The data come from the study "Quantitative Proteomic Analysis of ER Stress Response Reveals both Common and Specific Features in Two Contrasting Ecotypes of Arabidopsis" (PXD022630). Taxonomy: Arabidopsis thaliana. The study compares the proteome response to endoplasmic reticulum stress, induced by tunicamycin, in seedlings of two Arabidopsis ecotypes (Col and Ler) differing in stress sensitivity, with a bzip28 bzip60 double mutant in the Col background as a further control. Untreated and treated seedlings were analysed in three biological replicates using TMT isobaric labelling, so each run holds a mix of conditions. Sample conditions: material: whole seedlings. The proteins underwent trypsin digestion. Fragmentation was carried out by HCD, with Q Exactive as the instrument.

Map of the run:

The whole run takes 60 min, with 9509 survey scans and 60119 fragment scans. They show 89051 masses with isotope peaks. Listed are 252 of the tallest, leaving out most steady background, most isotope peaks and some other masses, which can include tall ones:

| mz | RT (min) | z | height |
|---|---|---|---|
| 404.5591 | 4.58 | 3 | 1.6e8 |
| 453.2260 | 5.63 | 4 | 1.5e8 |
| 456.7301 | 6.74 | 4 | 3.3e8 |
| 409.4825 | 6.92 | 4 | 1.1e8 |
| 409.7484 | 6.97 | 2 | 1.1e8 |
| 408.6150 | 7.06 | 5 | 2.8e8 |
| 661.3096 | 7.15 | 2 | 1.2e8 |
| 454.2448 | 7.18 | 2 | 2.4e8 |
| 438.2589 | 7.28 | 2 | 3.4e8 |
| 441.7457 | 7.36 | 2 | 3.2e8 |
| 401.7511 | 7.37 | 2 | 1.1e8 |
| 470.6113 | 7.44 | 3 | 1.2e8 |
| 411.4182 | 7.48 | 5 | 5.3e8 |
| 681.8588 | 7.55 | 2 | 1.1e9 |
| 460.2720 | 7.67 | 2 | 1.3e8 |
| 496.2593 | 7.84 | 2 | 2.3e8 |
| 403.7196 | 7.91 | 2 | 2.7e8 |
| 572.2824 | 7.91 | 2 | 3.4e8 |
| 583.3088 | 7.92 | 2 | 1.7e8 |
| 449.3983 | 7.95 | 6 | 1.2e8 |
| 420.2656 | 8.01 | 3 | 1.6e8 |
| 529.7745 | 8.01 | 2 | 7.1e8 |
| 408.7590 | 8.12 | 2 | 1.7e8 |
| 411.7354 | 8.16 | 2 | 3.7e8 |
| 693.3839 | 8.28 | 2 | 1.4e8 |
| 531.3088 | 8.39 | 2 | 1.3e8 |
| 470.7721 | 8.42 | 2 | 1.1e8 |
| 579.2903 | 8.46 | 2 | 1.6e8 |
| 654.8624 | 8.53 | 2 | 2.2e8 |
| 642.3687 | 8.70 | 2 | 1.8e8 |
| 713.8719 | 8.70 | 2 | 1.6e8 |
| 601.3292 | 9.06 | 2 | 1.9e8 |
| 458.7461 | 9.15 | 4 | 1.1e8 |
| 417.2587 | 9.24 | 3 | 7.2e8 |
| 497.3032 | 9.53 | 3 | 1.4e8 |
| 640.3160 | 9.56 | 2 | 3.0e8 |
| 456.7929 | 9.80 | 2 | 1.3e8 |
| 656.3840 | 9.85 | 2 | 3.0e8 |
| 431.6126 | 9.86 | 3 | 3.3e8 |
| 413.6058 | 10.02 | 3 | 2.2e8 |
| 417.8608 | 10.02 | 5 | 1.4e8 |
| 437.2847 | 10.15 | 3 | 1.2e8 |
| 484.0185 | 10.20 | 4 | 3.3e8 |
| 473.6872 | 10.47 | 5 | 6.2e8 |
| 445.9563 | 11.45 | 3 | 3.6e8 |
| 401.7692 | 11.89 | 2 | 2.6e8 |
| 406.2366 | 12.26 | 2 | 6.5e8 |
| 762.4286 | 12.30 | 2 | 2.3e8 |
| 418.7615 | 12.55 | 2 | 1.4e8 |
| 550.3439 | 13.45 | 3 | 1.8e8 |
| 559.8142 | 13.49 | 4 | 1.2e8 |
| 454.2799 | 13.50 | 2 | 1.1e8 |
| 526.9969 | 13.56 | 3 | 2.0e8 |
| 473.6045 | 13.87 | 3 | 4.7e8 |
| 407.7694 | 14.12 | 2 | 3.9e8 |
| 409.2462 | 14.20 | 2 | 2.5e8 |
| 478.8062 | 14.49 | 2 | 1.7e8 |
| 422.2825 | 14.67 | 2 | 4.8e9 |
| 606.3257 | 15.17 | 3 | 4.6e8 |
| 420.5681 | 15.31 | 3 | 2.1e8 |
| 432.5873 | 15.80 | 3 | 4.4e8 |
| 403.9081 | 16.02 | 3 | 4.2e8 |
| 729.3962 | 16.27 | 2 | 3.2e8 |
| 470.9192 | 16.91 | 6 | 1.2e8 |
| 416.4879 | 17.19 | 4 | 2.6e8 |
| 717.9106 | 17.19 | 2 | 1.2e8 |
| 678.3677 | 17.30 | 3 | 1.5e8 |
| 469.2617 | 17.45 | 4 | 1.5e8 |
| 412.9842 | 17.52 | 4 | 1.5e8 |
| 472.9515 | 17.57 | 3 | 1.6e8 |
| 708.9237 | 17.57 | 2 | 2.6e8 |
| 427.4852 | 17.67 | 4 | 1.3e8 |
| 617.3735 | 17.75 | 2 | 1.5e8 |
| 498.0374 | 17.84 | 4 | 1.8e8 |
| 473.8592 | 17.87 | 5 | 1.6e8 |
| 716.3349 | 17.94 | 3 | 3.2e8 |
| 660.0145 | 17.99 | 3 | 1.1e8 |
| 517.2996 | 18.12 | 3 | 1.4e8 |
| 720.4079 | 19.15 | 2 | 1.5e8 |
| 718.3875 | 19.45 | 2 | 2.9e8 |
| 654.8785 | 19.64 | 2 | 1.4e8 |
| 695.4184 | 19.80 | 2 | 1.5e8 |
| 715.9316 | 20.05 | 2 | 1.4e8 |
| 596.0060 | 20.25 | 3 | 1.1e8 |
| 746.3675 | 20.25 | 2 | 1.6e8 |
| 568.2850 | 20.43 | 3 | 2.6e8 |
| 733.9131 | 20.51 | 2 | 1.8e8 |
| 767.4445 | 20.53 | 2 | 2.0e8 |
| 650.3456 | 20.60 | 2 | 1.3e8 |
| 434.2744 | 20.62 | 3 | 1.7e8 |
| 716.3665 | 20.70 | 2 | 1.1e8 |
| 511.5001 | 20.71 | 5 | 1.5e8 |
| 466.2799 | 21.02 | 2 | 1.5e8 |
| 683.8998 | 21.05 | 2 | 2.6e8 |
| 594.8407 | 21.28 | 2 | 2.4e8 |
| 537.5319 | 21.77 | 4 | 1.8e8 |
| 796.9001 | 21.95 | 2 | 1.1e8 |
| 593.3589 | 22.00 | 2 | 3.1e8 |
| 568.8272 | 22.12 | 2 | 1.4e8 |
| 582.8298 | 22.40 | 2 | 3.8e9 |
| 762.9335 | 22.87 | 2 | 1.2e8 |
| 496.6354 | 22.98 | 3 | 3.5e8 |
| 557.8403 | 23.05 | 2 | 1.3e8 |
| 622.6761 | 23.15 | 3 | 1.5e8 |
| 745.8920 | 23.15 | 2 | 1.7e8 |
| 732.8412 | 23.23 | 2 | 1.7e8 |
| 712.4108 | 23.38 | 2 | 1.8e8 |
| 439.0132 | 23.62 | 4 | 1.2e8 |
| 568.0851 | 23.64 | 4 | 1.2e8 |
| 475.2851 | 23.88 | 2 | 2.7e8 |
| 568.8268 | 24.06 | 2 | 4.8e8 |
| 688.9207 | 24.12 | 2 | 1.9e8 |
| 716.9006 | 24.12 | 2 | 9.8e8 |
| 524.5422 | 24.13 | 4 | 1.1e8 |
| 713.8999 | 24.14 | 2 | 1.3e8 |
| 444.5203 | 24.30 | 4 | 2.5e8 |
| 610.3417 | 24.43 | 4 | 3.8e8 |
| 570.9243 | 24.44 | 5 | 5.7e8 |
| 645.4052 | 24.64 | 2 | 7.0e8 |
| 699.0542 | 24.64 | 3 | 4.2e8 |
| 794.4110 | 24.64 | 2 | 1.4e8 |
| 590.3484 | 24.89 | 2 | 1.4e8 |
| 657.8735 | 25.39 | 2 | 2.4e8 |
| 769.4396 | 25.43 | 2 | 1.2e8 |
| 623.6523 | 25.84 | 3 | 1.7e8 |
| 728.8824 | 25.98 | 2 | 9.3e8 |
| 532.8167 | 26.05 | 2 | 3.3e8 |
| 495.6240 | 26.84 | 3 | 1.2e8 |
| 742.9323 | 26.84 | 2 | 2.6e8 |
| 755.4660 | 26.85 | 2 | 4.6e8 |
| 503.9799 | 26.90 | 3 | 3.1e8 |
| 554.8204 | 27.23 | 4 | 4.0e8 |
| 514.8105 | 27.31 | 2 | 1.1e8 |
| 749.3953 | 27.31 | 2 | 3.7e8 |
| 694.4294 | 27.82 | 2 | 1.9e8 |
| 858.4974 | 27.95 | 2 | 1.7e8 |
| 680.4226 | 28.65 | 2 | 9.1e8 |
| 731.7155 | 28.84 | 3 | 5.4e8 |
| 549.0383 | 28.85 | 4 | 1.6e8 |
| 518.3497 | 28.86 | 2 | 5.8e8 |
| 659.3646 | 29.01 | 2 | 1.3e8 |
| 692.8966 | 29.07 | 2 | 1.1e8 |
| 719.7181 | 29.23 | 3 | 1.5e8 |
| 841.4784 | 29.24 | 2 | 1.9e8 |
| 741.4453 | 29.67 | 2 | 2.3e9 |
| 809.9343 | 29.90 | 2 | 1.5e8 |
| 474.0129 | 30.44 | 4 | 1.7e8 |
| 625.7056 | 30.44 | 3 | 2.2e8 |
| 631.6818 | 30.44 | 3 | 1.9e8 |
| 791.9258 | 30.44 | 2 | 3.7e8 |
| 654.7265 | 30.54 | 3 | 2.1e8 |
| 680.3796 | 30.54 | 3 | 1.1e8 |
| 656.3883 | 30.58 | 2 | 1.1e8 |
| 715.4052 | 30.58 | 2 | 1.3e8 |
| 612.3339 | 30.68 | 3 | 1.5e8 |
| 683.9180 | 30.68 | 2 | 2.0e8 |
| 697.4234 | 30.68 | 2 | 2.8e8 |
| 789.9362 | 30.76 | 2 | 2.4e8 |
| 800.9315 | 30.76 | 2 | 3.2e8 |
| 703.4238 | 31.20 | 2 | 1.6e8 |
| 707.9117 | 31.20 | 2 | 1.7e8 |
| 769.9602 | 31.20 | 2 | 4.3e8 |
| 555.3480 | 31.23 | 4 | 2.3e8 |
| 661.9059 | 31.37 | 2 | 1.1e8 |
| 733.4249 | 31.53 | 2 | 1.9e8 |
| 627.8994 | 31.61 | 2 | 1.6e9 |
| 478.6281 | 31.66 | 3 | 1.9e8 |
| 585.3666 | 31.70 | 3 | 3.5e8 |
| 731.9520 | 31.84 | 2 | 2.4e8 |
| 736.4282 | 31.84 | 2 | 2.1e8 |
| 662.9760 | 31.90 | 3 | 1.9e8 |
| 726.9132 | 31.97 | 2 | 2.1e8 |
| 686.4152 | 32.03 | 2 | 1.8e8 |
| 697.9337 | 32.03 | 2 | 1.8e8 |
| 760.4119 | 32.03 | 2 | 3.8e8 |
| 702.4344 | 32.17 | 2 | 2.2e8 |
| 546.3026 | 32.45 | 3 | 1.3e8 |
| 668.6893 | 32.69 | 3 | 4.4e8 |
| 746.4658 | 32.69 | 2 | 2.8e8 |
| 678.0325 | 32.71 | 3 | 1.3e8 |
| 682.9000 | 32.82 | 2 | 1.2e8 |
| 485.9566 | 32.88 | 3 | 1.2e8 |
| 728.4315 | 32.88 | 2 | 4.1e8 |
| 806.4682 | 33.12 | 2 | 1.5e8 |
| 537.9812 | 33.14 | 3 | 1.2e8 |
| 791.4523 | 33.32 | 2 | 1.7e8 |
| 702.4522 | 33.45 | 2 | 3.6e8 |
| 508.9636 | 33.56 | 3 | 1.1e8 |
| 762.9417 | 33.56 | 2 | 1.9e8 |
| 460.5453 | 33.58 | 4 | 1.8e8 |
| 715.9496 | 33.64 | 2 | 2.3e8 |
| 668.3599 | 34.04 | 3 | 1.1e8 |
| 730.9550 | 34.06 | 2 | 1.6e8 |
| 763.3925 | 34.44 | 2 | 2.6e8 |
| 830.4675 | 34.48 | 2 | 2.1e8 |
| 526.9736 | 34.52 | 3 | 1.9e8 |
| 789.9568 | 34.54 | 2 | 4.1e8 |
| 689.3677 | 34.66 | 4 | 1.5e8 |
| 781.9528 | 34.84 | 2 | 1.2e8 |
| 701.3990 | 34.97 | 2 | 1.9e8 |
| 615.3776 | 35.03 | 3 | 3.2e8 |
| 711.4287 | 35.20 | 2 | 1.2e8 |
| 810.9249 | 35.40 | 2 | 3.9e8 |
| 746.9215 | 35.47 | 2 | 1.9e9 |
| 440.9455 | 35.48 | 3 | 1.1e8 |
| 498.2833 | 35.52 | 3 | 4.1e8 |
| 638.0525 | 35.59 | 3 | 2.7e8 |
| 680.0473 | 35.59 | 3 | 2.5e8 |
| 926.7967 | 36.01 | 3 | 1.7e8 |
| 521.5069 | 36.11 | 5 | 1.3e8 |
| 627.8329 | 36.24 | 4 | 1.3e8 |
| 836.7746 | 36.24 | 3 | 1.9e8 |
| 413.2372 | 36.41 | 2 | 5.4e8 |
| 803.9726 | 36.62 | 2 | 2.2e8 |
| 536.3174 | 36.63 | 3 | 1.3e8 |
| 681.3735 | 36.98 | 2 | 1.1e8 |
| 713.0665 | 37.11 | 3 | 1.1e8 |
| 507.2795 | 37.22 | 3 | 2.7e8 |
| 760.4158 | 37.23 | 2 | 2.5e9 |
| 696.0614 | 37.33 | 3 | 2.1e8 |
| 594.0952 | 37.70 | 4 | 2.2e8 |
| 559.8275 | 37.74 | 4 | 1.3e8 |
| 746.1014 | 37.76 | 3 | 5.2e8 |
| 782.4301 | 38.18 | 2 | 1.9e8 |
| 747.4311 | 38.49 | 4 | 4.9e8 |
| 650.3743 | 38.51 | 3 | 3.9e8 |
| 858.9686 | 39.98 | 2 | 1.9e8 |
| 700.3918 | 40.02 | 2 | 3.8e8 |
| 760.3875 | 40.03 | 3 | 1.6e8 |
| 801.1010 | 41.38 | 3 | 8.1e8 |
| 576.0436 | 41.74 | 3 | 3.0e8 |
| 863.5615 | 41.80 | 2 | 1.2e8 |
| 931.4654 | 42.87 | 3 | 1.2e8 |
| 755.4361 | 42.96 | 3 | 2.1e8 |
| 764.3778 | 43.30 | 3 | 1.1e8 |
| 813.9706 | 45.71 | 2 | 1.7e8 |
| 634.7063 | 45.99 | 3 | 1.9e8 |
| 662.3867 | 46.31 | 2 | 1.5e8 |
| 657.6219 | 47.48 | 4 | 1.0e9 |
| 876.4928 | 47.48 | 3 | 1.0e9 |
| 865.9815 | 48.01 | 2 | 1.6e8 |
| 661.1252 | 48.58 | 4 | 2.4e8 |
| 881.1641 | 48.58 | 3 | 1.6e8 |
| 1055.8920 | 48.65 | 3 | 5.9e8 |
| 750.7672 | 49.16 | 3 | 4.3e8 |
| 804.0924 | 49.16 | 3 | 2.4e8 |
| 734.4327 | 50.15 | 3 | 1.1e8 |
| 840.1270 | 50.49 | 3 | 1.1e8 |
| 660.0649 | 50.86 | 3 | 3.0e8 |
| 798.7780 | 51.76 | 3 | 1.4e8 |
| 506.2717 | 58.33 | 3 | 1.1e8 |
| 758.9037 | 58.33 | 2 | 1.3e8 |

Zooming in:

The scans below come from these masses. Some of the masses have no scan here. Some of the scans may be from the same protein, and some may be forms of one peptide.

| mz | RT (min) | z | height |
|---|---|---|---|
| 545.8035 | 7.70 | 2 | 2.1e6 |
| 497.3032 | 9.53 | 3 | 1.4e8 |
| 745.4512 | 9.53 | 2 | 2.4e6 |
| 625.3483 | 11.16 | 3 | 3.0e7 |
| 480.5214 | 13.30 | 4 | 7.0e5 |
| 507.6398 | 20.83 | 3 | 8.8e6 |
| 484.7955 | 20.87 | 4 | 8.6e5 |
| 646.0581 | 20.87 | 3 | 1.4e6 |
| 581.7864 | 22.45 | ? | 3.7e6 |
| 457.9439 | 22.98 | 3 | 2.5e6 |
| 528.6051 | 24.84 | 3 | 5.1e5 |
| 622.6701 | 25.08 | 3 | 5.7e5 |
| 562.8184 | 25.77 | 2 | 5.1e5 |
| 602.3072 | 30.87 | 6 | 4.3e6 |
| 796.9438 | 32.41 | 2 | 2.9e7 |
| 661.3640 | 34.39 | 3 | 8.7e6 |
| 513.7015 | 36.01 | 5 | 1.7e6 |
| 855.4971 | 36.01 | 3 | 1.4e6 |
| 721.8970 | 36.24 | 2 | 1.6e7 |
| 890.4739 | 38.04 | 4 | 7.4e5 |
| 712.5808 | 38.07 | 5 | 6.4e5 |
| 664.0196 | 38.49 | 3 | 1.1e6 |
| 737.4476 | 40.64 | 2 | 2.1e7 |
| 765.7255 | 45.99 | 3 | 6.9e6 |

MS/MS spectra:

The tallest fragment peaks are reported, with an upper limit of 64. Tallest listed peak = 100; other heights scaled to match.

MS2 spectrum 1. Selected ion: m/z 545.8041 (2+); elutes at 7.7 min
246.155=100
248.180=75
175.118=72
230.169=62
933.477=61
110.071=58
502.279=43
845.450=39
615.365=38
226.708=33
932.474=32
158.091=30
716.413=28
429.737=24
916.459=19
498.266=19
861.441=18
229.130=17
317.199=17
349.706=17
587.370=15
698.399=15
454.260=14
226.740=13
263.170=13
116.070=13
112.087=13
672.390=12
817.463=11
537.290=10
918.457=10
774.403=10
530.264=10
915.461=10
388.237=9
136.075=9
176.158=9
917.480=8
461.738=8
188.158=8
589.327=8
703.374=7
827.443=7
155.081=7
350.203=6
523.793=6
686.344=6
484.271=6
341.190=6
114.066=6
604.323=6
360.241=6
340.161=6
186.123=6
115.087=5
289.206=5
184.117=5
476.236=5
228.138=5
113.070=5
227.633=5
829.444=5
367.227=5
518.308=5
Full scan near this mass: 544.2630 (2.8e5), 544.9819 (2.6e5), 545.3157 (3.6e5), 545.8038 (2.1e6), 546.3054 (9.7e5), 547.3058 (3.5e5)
Sequence: (+229.16)-SANLTEAR
Reliability: very high, 99%
Identified fragments: 246.155 -> y2, 175.118 -> y1, 230.169 -> tag ion, 502.279 -> b3, 845.450 -> b6, 615.365 -> b4, 158.091 -> y1-NH3, 716.413 -> b5, 229.130 -> y2-NH3, 317.199 -> b1, 587.370 -> a4, 698.399 -> b5-H2O, 112.087 -> imm(R-NH3), 817.463 -> a6, 537.290 -> parent-NH3²⁺, 774.403 -> y7, 388.237 -> b2, 589.327 -> y5, 703.374 -> y6, 827.443 -> b6-H2O, 686.344 -> y6-NH3, 484.271 -> b3-H2O, 360.241 -> a2, 289.206 -> a1, 476.236 -> y4

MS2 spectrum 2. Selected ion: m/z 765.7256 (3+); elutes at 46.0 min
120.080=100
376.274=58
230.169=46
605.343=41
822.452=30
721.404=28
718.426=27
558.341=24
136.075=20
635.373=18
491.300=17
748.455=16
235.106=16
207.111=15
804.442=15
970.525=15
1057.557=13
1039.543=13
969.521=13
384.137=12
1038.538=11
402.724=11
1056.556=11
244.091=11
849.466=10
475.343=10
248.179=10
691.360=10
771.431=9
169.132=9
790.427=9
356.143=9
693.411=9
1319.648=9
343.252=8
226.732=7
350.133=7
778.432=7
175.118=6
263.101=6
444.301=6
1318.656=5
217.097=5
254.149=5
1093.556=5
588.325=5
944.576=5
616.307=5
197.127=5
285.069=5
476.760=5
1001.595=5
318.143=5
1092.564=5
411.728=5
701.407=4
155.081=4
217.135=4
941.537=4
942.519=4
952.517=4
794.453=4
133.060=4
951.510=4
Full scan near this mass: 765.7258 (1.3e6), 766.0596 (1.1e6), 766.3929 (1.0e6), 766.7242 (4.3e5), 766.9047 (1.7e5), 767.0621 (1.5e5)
Sequence: (+229.16)-LTNYTFSFDQMLNDK(+229.16)
Reliability: very high, 99%
Identified fragments: 120.080 -> imm(F), 376.274 -> y1, 230.169 -> tag ion, 605.343 -> y3, 822.452 -> b5, 721.404 -> b4, 718.426 -> y4, 558.341 -> b3, 136.075 -> imm(Y), 491.300 -> y2, 235.106 -> internal FS, 207.111 -> internal FS-CO, 804.442 -> b5-H2O, 970.525 -> b6 iso1, 1057.557 -> b7 iso1, 1039.543 -> b7-H2O iso1, 969.521 -> b6, 1038.538 -> b7-H2O, 1056.556 -> b7, 244.091 -> internal DQ, 849.466 -> y5, 693.411 -> a4, 1319.648 -> b9 iso1, 343.252 -> b1, 350.133 -> internal SFD, 263.101 -> internal FD, 444.301 -> b2, 1318.656 -> b9, 217.097 -> internal FS-H2O, 941.537 -> a6, 952.517 -> b6-H2O iso1, 794.453 -> a5, 951.510 -> b6-H2O

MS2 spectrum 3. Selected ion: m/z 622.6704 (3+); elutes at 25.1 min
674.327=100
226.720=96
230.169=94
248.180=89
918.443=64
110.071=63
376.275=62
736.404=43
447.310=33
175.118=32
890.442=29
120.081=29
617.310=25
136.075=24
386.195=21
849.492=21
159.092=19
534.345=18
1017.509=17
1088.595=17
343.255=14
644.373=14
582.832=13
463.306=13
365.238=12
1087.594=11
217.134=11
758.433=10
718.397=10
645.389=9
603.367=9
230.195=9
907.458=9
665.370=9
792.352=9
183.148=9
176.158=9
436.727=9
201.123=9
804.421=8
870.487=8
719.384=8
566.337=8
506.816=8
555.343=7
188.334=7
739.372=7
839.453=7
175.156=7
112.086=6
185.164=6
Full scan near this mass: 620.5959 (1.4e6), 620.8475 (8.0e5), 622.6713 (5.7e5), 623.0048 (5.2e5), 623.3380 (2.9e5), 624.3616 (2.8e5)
Sequence: (+229.16)-NSGEGPFVLDSSAK(+229.16)
Reliability: very high, 99%
Identified fragments: 674.327 -> b5, 230.169 -> tag ion, 918.443 -> b7, 376.275 -> y1, 736.404 -> y5, 447.310 -> y2, 120.081 -> imm(F), 617.310 -> b4, 849.492 -> y6, 534.345 -> y3, 1017.509 -> b8, 718.397 -> y12²⁺, 603.367 -> y4-H2O, 719.384 -> y5-NH3

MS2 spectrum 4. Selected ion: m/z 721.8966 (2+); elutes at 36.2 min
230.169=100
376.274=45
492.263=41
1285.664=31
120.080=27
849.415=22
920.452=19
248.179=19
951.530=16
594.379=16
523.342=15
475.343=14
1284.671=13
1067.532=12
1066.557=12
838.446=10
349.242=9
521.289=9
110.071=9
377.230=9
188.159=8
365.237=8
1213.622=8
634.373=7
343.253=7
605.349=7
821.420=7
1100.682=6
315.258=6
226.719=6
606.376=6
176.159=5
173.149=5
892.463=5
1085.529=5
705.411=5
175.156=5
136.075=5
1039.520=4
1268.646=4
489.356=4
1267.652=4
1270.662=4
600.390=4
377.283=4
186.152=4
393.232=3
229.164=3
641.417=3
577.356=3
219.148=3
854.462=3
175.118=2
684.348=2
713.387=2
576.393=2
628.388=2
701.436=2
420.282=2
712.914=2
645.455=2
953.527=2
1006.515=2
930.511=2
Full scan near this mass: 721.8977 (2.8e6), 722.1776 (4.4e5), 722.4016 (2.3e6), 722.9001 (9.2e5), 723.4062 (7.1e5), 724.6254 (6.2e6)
Sequence: (+229.16)-FDLDEAFK(+229.16)
Reliability: very high, 99%
Identified fragments: 230.169 -> tag ion, 376.274 -> y1, 492.263 -> b2, 120.080 -> imm(F), 849.415 -> b5, 920.452 -> b6, 951.530 -> y6, 594.379 -> y3, 523.342 -> y2, 1066.557 -> y7, 838.446 -> y5, 349.242 -> a1, 605.349 -> b3, 821.420 -> y5-NH3, 892.463 -> a6, 705.411 -> y4-H2O, 377.283 -> y1 iso1, 577.356 -> a3, 713.387 -> parent-NH3²⁺

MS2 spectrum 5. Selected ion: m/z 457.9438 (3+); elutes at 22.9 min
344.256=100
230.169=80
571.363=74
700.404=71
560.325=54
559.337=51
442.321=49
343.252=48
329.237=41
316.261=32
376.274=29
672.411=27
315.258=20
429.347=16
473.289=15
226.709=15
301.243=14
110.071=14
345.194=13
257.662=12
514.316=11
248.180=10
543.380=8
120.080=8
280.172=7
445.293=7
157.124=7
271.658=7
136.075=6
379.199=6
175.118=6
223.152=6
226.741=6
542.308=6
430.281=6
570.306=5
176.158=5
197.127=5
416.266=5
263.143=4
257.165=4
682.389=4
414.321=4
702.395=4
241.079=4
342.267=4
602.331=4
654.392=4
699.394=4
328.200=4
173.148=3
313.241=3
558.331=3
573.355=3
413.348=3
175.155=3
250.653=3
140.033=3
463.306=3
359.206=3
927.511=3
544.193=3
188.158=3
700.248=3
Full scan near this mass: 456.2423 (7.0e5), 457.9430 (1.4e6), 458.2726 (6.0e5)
Sequence: (+229.16)-VIEELNS(-18.01)K(+229.16)
Reliability: high, 90%
Identified fragments: 230.169 -> tag ion, 571.363 -> b3, 700.404 -> b4, 559.337 -> y3, 442.321 -> b2, 329.237 -> b1, 376.274 -> y1, 672.411 -> a4, 301.243 -> a1, 280.172 -> y3²⁺, 445.293 -> y2, 271.658 -> y3-NH3²⁺, 223.152 -> y2²⁺, 542.308 -> y3-NH3, 682.389 -> b4-H2O, 414.321 -> a2, 328.200 -> y4-NH3²⁺

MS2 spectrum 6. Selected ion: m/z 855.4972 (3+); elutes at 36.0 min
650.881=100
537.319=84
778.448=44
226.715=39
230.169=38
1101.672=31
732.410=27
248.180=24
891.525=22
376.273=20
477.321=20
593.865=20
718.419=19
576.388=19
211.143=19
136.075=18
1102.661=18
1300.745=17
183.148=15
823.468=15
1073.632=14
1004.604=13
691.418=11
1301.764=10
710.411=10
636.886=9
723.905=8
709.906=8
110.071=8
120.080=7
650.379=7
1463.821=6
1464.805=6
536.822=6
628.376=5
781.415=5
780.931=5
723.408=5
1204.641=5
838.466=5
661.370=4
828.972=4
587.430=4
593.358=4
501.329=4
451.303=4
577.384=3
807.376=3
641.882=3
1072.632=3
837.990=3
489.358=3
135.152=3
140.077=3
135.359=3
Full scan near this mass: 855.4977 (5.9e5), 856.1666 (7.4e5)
Sequence: (+229.16)-K(+229.16)SGGLGDLNYPLISDVTK(+229.16)
Reliability: very high, 99%
Identified fragments: 650.881 -> b9²⁺, 537.319 -> b7²⁺, 778.448 -> y5, 230.169 -> tag ion, 1101.672 -> y8, 732.410 -> b10²⁺, 891.525 -> y6, 376.273 -> y1, 477.321 -> y2, 593.865 -> b8²⁺, 576.388 -> y3, 211.143 -> internal PL, 136.075 -> imm(Y), 1102.661 -> y8 iso1, 1300.745 -> b9, 183.148 -> internal PL-CO, 823.468 -> y13-H2O²⁺, 1073.632 -> b7, 1004.604 -> y7, 691.418 -> y4, 1301.764 -> b9 iso1, 723.905 -> b10-NH3²⁺, 1463.821 -> b10, 1464.805 -> b10 iso1, 780.931 -> b11²⁺, 723.408 -> b10-H2O²⁺, 828.972 -> b12-NH3²⁺, 587.430 -> b1, 451.303 -> b5²⁺, 577.384 -> y3 iso1, 641.882 -> b9-H2O²⁺

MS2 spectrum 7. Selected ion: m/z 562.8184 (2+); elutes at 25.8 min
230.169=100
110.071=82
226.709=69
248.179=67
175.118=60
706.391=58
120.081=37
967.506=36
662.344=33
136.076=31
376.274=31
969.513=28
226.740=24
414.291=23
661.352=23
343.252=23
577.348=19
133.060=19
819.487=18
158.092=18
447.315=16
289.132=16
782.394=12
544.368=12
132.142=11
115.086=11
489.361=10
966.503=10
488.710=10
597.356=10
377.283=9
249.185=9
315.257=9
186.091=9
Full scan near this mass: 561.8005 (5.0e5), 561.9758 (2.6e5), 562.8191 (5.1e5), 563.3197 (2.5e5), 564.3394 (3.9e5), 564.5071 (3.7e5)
Sequence: (+229.16)-LAYEIMR
Reliability: high, 90%
Identified fragments: 230.169 -> tag ion, 175.118 -> y1, 706.391 -> b4, 136.076 -> imm(Y), 414.291 -> b2, 343.252 -> b1, 577.348 -> b3, 819.487 -> b5, 158.092 -> y1-NH3, 289.132 -> y2-NH3, 782.394 -> y6, 315.257 -> a1

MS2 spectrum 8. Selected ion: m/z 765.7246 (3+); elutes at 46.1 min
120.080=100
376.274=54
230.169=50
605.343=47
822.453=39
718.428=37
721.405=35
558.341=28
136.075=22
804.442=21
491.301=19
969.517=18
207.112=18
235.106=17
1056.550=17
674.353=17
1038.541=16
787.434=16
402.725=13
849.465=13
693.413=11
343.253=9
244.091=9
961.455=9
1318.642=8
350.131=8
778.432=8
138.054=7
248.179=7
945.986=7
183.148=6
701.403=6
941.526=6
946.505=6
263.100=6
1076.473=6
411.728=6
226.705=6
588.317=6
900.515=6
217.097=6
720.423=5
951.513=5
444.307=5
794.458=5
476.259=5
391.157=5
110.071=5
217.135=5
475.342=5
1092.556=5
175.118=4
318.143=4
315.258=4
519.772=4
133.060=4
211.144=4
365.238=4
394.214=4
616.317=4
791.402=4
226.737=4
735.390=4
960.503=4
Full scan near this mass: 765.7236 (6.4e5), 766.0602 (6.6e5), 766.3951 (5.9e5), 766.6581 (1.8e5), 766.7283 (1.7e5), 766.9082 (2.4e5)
Same precursor as scan 2 and at about the same time. Shared peaks include that scan's b6, b7, b9, y1, y2, y3, y4 and y5.
Sequence: (+229.16)-LTNYTFSFDQMLNDK(+229.16)
Reliability: very high, 99%
Identified fragments: 120.080 -> imm(F), 376.274 -> y1, 230.169 -> tag ion, 605.343 -> y3, 822.453 -> b5, 718.428 -> y4, 721.405 -> b4, 558.341 -> b3, 136.075 -> imm(Y), 804.442 -> b5-H2O, 491.301 -> y2, 969.517 -> b6, 207.112 -> internal FS-CO, 235.106 -> internal FS, 1056.550 -> b7, 1038.541 -> b7-H2O, 849.465 -> y5, 693.413 -> a4, 343.253 -> b1, 244.091 -> internal DQ, 1318.642 -> b9, 350.131 -> internal SFD, 701.403 -> y4-NH3, 941.526 -> a6, 263.100 -> internal FD, 588.317 -> y3-NH3, 217.097 -> internal FS-H2O, 951.513 -> b6-H2O, 794.458 -> a5, 391.157 -> internal FDQ, 1092.556 -> y7, 315.258 -> a1, 960.503 -> y6-NH3

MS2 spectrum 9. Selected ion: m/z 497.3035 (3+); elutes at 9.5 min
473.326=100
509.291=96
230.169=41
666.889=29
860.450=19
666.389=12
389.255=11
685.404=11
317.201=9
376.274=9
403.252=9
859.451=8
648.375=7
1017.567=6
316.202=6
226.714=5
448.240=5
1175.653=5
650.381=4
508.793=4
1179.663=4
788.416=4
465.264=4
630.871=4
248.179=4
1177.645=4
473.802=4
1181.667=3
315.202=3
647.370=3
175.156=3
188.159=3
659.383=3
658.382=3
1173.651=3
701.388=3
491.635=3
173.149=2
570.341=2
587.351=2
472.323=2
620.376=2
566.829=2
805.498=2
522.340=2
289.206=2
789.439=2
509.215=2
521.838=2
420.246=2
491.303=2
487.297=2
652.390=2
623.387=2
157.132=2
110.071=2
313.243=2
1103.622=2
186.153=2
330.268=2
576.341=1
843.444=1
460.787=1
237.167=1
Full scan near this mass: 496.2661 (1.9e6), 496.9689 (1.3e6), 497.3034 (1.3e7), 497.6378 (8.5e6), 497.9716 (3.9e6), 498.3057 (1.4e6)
Sequence: (+229.16)-SMK(+229.16)PDPK(+229.16)
Reliability: very high, 99%
Identified fragments: 473.326 -> y2, 509.291 -> b5²⁺, 230.169 -> tag ion, 685.404 -> y4, 317.201 -> b1, 376.274 -> y1, 403.252 -> b3²⁺, 1017.567 -> b5, 448.240 -> b2, 701.388 -> internal MK(+229.16)PD, 491.635 -> parent-H2O³⁺ iso1, 570.341 -> y3-H2O, 587.351 -> y6²⁺, 805.498 -> b3, 522.340 -> y5²⁺ iso1, 289.206 -> a1, 521.838 -> y5²⁺, 420.246 -> a2, 491.303 -> parent-H2O³⁺, 237.167 -> y2²⁺

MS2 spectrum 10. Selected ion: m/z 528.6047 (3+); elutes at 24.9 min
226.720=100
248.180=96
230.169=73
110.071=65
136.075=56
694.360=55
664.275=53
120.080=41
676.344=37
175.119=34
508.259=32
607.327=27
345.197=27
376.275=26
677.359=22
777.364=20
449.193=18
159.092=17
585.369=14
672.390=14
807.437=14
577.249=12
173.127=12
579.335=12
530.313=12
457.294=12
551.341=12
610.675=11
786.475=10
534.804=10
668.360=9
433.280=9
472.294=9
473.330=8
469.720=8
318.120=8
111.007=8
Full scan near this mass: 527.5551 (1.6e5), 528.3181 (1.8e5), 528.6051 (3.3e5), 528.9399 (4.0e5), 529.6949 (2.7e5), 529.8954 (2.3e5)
Sequence: (+229.16)-DYVSILSQNC(+57.02)R
Reliability: very high, 99%
Identified fragments: 230.169 -> tag ion, 136.075 -> imm(Y), 694.360 -> b4, 664.275 -> y5, 676.344 -> b4-H2O, 175.119 -> y1, 508.259 -> b2, 607.327 -> b3, 345.197 -> b1, 677.359 -> b4-H2O iso1, 777.364 -> y6, 449.193 -> y3, 807.437 -> b5, 577.249 -> y4, 579.335 -> a3, 318.120 -> y2-NH3

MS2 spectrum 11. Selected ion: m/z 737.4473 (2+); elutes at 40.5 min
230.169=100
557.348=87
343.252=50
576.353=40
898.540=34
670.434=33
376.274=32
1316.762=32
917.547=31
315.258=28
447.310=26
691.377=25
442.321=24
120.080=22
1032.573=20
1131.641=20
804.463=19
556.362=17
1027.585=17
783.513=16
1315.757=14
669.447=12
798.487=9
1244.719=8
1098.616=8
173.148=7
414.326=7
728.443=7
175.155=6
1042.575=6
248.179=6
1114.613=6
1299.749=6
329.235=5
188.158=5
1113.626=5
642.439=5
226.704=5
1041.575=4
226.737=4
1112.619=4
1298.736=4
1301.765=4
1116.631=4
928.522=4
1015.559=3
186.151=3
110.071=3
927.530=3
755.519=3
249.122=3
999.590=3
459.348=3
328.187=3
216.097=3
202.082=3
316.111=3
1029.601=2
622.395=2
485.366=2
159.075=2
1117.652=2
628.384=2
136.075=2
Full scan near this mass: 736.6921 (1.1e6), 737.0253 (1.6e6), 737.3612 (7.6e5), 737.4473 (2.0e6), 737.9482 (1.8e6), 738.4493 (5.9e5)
Sequence: (+229.16)-LVDLLDEAK(+229.16)
Reliability: very high, 99%
Identified fragments: 230.169 -> tag ion, 557.348 -> b3, 343.252 -> b1, 576.353 -> y3, 898.540 -> b6, 670.434 -> b4, 376.274 -> y1, 917.547 -> y6, 315.258 -> a1, 447.310 -> y2, 691.377 -> y4, 442.321 -> b2, 1032.573 -> y7, 1131.641 -> y8, 804.463 -> y5, 1027.585 -> b7, 783.513 -> b5, 1098.616 -> b8, 414.326 -> a2, 728.443 -> parent-H2O²⁺, 1114.613 -> y8-NH3, 1113.626 -> y8-H2O, 642.439 -> a4, 755.519 -> a5, 999.590 -> a7, 328.187 -> internal VDL, 316.111 -> internal DEA

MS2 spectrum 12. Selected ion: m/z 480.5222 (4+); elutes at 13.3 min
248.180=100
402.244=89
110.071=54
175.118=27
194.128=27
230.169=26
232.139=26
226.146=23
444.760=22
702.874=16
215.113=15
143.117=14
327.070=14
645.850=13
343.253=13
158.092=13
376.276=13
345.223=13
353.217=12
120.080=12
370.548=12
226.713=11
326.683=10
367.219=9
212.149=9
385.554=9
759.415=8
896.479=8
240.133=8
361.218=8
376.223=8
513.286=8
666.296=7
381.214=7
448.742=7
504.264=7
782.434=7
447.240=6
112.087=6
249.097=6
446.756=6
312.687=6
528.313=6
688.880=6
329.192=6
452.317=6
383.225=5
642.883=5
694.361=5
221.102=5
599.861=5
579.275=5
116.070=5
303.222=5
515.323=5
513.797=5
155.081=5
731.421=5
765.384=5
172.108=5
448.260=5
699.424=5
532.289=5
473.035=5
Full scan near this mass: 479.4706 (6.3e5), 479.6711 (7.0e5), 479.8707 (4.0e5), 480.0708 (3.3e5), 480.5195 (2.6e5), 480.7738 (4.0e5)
Sequence: (+229.16)-EGVIQHST(-18.01)INNLGIGR
Reliability: very low, 35%
Next best: (+229.16)-E(-18.01)GVIQHSTINNLGIGR [very low, 30%]; (+229.16)-EGVIQHS(-18.01)TINNLGIGR [very low, 20%]; something else [very low, 15%]
Identified fragments for the leading candidate: 402.244 -> y4, 110.071 -> imm(H), 175.118 -> y1, 230.169 -> tag ion, 232.139 -> y2, 702.874 -> b11²⁺, 215.113 -> y2-NH3, 645.850 -> b10²⁺, 158.092 -> y1-NH3, 345.223 -> y3, 759.415 -> b12²⁺, 112.087 -> imm(R-NH3), 694.361 -> b11-NH3²⁺, 532.289 -> b8²⁺

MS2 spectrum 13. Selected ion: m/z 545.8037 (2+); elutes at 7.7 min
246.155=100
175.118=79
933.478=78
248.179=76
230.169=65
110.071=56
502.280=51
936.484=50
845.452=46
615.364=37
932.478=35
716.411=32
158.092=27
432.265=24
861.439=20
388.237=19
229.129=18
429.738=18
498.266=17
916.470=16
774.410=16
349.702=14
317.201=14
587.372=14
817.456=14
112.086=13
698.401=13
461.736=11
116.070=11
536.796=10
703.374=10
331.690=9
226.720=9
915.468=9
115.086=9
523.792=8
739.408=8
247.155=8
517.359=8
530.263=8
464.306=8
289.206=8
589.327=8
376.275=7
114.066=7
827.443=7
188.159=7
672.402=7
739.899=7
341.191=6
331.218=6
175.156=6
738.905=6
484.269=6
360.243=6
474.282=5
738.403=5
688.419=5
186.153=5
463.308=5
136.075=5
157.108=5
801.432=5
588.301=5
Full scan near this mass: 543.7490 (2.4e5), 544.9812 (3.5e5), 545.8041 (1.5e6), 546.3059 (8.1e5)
Same precursor as scan 1 and at about the same time. Shared peaks include scan 1's b4, b5, b6, y1, y2, y5, y6 and y7.
Sequence: (+229.16)-SANLTEAR
Reliability: very high, 99%
Identified fragments: 246.155 -> y2, 175.118 -> y1, 230.169 -> tag ion, 502.280 -> b3, 845.452 -> b6, 615.364 -> b4, 716.411 -> b5, 158.092 -> y1-NH3, 388.237 -> b2, 229.129 -> y2-NH3, 774.410 -> y7, 317.201 -> b1, 587.372 -> a4, 817.456 -> a6, 112.086 -> imm(R-NH3), 698.401 -> b5-H2O, 536.796 -> parent-H2O²⁺, 703.374 -> y6, 247.155 -> y2 iso1, 289.206 -> a1, 589.327 -> y5, 827.443 -> b6-H2O, 484.269 -> b3-H2O, 360.243 -> a2, 474.282 -> a3, 688.419 -> a5, 157.108 -> y1-H2O

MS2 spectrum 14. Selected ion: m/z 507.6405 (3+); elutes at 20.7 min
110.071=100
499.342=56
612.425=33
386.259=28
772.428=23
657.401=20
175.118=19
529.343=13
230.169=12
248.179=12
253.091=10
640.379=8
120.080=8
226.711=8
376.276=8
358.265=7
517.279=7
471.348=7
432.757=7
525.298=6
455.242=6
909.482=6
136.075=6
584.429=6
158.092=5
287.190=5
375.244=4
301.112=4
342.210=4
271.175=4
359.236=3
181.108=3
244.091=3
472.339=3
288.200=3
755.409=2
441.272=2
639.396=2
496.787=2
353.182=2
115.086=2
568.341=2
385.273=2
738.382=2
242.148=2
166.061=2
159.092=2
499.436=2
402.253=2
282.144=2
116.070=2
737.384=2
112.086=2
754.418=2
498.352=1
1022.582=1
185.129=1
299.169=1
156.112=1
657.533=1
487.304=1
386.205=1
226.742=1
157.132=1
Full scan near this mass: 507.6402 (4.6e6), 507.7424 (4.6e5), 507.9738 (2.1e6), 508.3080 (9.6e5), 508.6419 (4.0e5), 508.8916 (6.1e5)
Sequence: (+229.16)-GVLIHDQGIALR
Reliability: very high, 99%
Identified fragments: 110.071 -> imm(H), 499.342 -> b3, 612.425 -> b4, 386.259 -> b2, 772.428 -> y7, 657.401 -> y6, 175.118 -> y1, 529.343 -> y5, 230.169 -> tag ion, 253.091 -> internal HD, 640.379 -> y6-NH3, 358.265 -> a2, 471.348 -> a3, 432.757 -> b6²⁺, 525.298 -> b8²⁺, 455.242 -> y8²⁺, 909.482 -> y8, 584.429 -> a4, 158.092 -> y1-NH3, 287.190 -> b1, 375.244 -> b5²⁺, 301.112 -> internal DQG, 342.210 -> y3-NH3, 271.175 -> y2-NH3, 359.236 -> y3, 244.091 -> internal DQ, 288.200 -> y2, 755.409 -> y7-NH3, 496.787 -> b7²⁺, 242.148 -> internal GIA, 112.086 -> imm(R-NH3), 754.418 -> y7-H2O, 185.129 -> internal IA, 299.169 -> internal QGI, 157.132 -> internal IA-CO

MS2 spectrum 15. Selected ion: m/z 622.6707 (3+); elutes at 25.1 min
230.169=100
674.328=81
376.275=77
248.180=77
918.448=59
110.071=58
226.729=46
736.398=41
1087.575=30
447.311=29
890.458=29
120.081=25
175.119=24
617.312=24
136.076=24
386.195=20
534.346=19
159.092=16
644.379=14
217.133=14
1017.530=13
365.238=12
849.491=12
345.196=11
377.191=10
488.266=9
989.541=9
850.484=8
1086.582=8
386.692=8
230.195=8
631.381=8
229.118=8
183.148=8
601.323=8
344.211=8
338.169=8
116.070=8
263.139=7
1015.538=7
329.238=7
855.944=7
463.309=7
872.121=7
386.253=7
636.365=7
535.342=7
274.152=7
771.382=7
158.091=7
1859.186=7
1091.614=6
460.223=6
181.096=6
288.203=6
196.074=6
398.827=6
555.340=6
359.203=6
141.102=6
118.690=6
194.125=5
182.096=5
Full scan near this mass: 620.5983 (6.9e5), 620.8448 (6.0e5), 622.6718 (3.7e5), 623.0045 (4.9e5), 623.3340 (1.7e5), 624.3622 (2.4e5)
Same precursor as scan 3 and at about the same time. Shared peaks include scan 3's b5, b7, b8, y1, y2, y3, y5 and y6.
Sequence: (+229.16)-NSGEGPFVLDSSAK(+229.16)
Reliability: very high, 99%
Identified fragments: 230.169 -> tag ion, 674.328 -> b5, 376.275 -> y1, 918.448 -> b7, 736.398 -> y5, 447.311 -> y2, 890.458 -> a7, 120.081 -> imm(F), 617.312 -> b4, 534.346 -> y3, 1017.530 -> b8, 849.491 -> y6, 488.266 -> b3, 850.484 -> y6 iso1, 344.211 -> b1, 535.342 -> y3 iso1, 771.382 -> b6

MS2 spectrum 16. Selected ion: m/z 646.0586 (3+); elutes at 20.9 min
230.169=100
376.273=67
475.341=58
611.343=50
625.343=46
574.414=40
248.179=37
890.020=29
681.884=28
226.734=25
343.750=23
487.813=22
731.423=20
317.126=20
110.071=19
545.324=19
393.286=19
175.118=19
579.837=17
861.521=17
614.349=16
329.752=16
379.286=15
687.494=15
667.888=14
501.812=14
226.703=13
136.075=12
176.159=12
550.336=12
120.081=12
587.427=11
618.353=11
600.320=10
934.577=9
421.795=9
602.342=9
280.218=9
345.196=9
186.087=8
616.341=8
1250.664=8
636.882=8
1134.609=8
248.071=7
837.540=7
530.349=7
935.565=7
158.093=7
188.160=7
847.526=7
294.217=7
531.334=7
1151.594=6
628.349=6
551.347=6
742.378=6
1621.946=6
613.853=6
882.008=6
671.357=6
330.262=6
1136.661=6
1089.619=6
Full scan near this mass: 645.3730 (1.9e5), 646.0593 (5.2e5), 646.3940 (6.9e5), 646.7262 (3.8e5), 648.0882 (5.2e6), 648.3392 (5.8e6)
Sequence: (+229.16)-K(+229.16)VVGC(+57.02)SC(+57.02)LVVK(+229.16)
Reliability: very high, 99%
Identified fragments: 230.169 -> tag ion, 376.273 -> y1, 475.341 -> y2, 625.343 -> b7²⁺, 574.414 -> y3, 681.884 -> b8²⁺, 343.750 -> b2²⁺, 731.423 -> b9²⁺, 317.126 -> internal VGC(+57.02), 545.324 -> b6²⁺, 393.286 -> b3²⁺, 687.494 -> y4, 501.812 -> b5²⁺, 587.427 -> b1, 934.577 -> y6, 421.795 -> b4²⁺, 616.341 -> b7-H2O²⁺, 1250.664 -> y9, 1134.609 -> y8-NH3, 248.071 -> internal C(+57.02)S, 935.565 -> y6 iso1, 847.526 -> y5, 294.217 -> b1²⁺, 1151.594 -> y8

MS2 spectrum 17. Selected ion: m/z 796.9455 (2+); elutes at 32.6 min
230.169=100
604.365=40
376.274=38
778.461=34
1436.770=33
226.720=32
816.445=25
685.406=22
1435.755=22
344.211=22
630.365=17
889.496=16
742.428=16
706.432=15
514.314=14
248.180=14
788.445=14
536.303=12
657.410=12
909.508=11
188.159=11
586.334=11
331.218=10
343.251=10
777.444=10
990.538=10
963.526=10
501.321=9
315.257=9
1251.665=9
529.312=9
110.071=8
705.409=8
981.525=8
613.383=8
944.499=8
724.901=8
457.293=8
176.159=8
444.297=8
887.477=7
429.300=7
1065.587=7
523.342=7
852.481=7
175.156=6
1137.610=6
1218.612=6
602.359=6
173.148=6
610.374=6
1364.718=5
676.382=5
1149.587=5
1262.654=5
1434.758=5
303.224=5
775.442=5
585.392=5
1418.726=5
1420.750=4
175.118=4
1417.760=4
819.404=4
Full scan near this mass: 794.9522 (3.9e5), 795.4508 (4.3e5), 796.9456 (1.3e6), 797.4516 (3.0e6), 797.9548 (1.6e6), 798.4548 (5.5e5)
Sequence: (+229.16)-TLGEWAGLC(+57.02)K(+229.16)
Reliability: very high, 99%
Identified fragments: 230.169 -> tag ion, 376.274 -> y1, 816.445 -> b5, 630.365 -> b4, 788.445 -> a5, 536.303 -> y2, 331.218 -> b1, 777.444 -> y5, 963.526 -> y6, 501.321 -> b3, 944.499 -> b7, 444.297 -> b2, 887.477 -> b6, 602.359 -> a4, 1149.587 -> y8, 1262.654 -> y9, 303.224 -> a1

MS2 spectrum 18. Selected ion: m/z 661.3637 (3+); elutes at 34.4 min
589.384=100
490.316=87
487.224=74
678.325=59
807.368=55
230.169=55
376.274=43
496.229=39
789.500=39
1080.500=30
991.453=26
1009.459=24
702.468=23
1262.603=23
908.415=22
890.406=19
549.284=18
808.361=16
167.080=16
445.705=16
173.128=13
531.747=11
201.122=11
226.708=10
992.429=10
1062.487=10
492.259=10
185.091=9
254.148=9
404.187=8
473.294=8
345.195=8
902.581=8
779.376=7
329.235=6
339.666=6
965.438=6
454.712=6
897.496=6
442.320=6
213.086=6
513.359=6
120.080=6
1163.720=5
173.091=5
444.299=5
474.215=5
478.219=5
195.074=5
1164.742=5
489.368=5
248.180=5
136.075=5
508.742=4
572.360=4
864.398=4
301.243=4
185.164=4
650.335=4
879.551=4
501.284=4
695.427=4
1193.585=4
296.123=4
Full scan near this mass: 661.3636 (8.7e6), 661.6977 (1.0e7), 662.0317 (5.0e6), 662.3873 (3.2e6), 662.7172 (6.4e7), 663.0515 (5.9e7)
Sequence: (+229.16)-DFGEETTALSIVNK(+229.16)
Reliability: very high, 99%
Identified fragments: 589.384 -> y3, 490.316 -> y2, 678.325 -> b4, 807.368 -> b5, 230.169 -> tag ion, 376.274 -> y1, 789.500 -> y5, 1080.500 -> b8, 991.453 -> b7-H2O, 1009.459 -> b7, 702.468 -> y4, 1262.603 -> b10-H2O, 908.415 -> b6, 890.406 -> b6-H2O, 549.284 -> b3, 808.361 -> b5 iso1, 173.128 -> internal LS-CO, 201.122 -> internal LS, 1062.487 -> b8-H2O, 492.259 -> b2, 473.294 -> y2-NH3, 345.195 -> b1, 902.581 -> y6, 779.376 -> a5, 120.080 -> imm(F), 173.091 -> internal TA, 572.360 -> y3-NH3, 650.335 -> a4, 1193.585 -> b9

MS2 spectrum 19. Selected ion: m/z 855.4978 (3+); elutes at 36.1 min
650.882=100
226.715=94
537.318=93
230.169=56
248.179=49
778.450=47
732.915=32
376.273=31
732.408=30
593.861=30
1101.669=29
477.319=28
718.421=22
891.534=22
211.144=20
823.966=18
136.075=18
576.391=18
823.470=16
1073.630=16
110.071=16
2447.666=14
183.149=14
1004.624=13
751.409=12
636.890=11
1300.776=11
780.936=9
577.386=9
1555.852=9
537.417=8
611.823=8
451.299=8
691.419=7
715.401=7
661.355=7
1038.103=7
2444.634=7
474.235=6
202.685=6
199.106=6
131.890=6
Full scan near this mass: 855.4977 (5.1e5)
The same precursor as scan 6 and at about the same time. Recurring here: scan 6's y1, y2, y3, y4, y5, y6, y7 and y8.
Sequence: (+229.16)-K(+229.16)SGGLGDLNYPLISDVTK(+229.16)
Reliability: very high, 99%
Identified fragments: 650.882 -> b9²⁺, 537.318 -> b7²⁺, 230.169 -> tag ion, 778.450 -> y5, 732.915 -> b10²⁺ iso1, 376.273 -> y1, 732.408 -> b10²⁺, 593.861 -> b8²⁺, 1101.669 -> y8, 477.319 -> y2, 891.534 -> y6, 211.144 -> internal PL, 136.075 -> imm(Y), 576.391 -> y3, 1073.630 -> b7, 183.149 -> internal PL-CO, 1004.624 -> y7, 1300.776 -> b9, 780.936 -> b11²⁺, 577.386 -> y3 iso1, 451.299 -> b5²⁺, 691.419 -> y4

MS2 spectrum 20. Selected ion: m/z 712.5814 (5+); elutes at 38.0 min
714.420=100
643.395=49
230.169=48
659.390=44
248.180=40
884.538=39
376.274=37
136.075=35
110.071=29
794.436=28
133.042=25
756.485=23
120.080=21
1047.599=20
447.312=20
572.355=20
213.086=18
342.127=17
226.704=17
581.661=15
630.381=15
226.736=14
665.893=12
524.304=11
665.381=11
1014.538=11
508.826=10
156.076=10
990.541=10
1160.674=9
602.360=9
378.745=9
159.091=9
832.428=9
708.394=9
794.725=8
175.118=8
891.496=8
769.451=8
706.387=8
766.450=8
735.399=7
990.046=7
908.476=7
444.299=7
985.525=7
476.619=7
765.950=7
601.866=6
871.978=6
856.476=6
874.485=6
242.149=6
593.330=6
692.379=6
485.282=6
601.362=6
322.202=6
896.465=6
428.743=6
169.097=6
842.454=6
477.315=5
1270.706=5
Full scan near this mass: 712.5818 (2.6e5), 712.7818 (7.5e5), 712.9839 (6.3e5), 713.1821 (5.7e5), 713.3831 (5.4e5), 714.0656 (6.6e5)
Sequence: (+229.16)-TLQALQYIQENPDEVC(+57.02)PAGWK(+229.16)PGEK(+229.16)
Reliability: very high, 99%
Identified fragments: 714.420 -> y9²⁺, 643.395 -> b4, 230.169 -> tag ion, 659.390 -> y4, 884.538 -> b6, 376.274 -> y1, 136.075 -> imm(Y), 794.436 -> y10²⁺, 133.042 -> imm(C(cam)), 756.485 -> b5, 1047.599 -> b7, 572.355 -> b3, 213.086 -> internal PD, 342.127 -> internal PDE, 630.381 -> y7²⁺, 665.893 -> y8²⁺, 1014.538 -> y14²⁺, 508.826 -> y5²⁺, 1160.674 -> b8, 602.360 -> y6²⁺ iso1, 159.091 -> imm(W), 769.451 -> internal PAGWK(+229.16), 444.299 -> b2, 476.619 -> y9³⁺, 601.866 -> y6²⁺, 242.149 -> internal LQ, 601.362 -> internal GWK(+229.16), 169.097 -> internal PA

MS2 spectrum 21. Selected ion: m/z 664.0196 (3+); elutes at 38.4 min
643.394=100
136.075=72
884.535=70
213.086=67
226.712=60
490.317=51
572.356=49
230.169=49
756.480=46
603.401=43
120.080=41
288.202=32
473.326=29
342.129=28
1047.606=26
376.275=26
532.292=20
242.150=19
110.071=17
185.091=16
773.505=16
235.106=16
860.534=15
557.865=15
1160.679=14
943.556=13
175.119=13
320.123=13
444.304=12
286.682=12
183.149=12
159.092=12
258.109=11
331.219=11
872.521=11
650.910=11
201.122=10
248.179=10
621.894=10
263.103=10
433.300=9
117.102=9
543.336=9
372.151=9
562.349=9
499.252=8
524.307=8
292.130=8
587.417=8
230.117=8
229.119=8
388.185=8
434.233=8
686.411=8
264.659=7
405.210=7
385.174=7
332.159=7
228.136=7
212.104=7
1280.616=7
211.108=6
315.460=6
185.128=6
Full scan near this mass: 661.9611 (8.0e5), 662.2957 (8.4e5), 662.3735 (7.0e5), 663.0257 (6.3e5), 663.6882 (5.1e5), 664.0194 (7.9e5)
Compared with scan 20, this peptide measures about 1568.83 Da lighter. Recurring here: scan 20's b2, b3, b4, b5, b6, b7 and b8.
Sequence: (+229.16)-TLQALQYIQENPDEV
Reliability: high, 90%
Identified fragments: 643.394 -> b4, 136.075 -> imm(Y), 884.535 -> b6, 572.356 -> b3, 230.169 -> tag ion, 756.480 -> b5, 342.129 -> internal PDE, 1047.606 -> b7, 1160.679 -> b8, 444.304 -> b2, 331.219 -> b1, 372.151 -> internal QEN, 229.119 -> y2-H2O, 405.210 -> internal LQY

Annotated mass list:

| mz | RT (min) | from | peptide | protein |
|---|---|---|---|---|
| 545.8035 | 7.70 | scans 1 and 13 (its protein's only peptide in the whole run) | (+229.16)-SANLTEAR | At3g12260 (rests on one peptide) |
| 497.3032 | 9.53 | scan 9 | (+229.16)-SMK(+229.16)PDPK(+229.16) | BAS1 (or a close relative) |
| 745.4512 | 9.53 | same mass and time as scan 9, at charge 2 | (+229.16)-SMK(+229.16)PDPK(+229.16) | BAS1 (or a close relative) |
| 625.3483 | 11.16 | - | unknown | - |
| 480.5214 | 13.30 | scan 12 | (+229.16)-EGVIQHST(-18.01)INNLGIGR (site uncertain) | BAS1 (or a close relative) |
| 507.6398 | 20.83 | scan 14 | (+229.16)-GVLIHDQGIALR | BAS1 |
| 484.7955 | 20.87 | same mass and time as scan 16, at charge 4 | (+229.16)-K(+229.16)VVGC(+57.02)SC(+57.02)LVVK(+229.16) | RPS12A |
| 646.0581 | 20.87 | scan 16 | (+229.16)-K(+229.16)VVGC(+57.02)SC(+57.02)LVVK(+229.16) | RPS12A |
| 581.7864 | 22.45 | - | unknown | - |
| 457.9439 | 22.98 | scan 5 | (+229.16)-VIEELNS(-18.01)K(+229.16) | EMB1027 |
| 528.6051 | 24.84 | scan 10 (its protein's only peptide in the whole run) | (+229.16)-DYVSILSQNC(+57.02)R | J domain-containing protein (A0A384L618) (rests on one peptide) |
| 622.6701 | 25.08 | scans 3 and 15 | (+229.16)-NSGEGPFVLDSSAK(+229.16) | BAG1 |
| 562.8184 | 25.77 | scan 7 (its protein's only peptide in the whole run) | (+229.16)-LAYEIMR | FRS12 (or a close relative) (rests on one peptide) |
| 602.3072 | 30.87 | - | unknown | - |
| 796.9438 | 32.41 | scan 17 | (+229.16)-TLGEWAGLC(+57.02)K(+229.16) | RPS12A (or a close relative) |
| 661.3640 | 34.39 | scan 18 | (+229.16)-DFGEETTALSIVNK(+229.16) | RPS12A |
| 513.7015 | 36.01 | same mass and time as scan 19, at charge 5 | (+229.16)-K(+229.16)SGGLGDLNYPLISDVTK(+229.16) | BAS1 |
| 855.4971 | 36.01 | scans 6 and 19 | (+229.16)-K(+229.16)SGGLGDLNYPLISDVTK(+229.16) | BAS1 |
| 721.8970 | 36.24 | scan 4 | (+229.16)-FDLDEAFK(+229.16) | EMB1027 |
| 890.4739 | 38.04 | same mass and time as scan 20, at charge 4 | (+229.16)-TLQALQYIQENPDEVC(+57.02)PAGWK(+229.16)PGEK(+229.16) | BAS1 |
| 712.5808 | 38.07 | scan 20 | (+229.16)-TLQALQYIQENPDEVC(+57.02)PAGWK(+229.16)PGEK(+229.16) | BAS1 |
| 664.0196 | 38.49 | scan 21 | (+229.16)-TLQALQYIQENPDEV | BAS1 |
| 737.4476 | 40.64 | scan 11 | (+229.16)-LVDLLDEAK(+229.16) | EMB1027 |
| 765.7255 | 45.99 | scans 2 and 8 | (+229.16)-LTNYTFSFDQMLNDK(+229.16) | EMB1027 |

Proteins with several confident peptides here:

- Scans 2, 4, 5, 8 and 11: 4 peptides of Arginine--tRNA ligase, chloroplastic/mitochondrial (EMB1027, O23247). These scans cover residues 270-277, 335-342, 455-463 and 506-520 of its 642 residues.
- Scans 6, 9, 12, 14, 19, 20 and 21: 6 peptides of 2-Cys peroxiredoxin BAS1, chloroplastic (BAS1, Q96291). These scans cover residues 160-177, 184-195, 203-218 and 226-257 of its 266 residues. 2 of the peptides could also come from a close relative.
- Scans 16, 17 and 18: 3 peptides of Small ribosomal subunit protein eS12z (RPS12A, Q9S9P1). These scans cover residues 97-106 and 115-139 of its 144 residues. 1 of the peptides could also come from a close relative.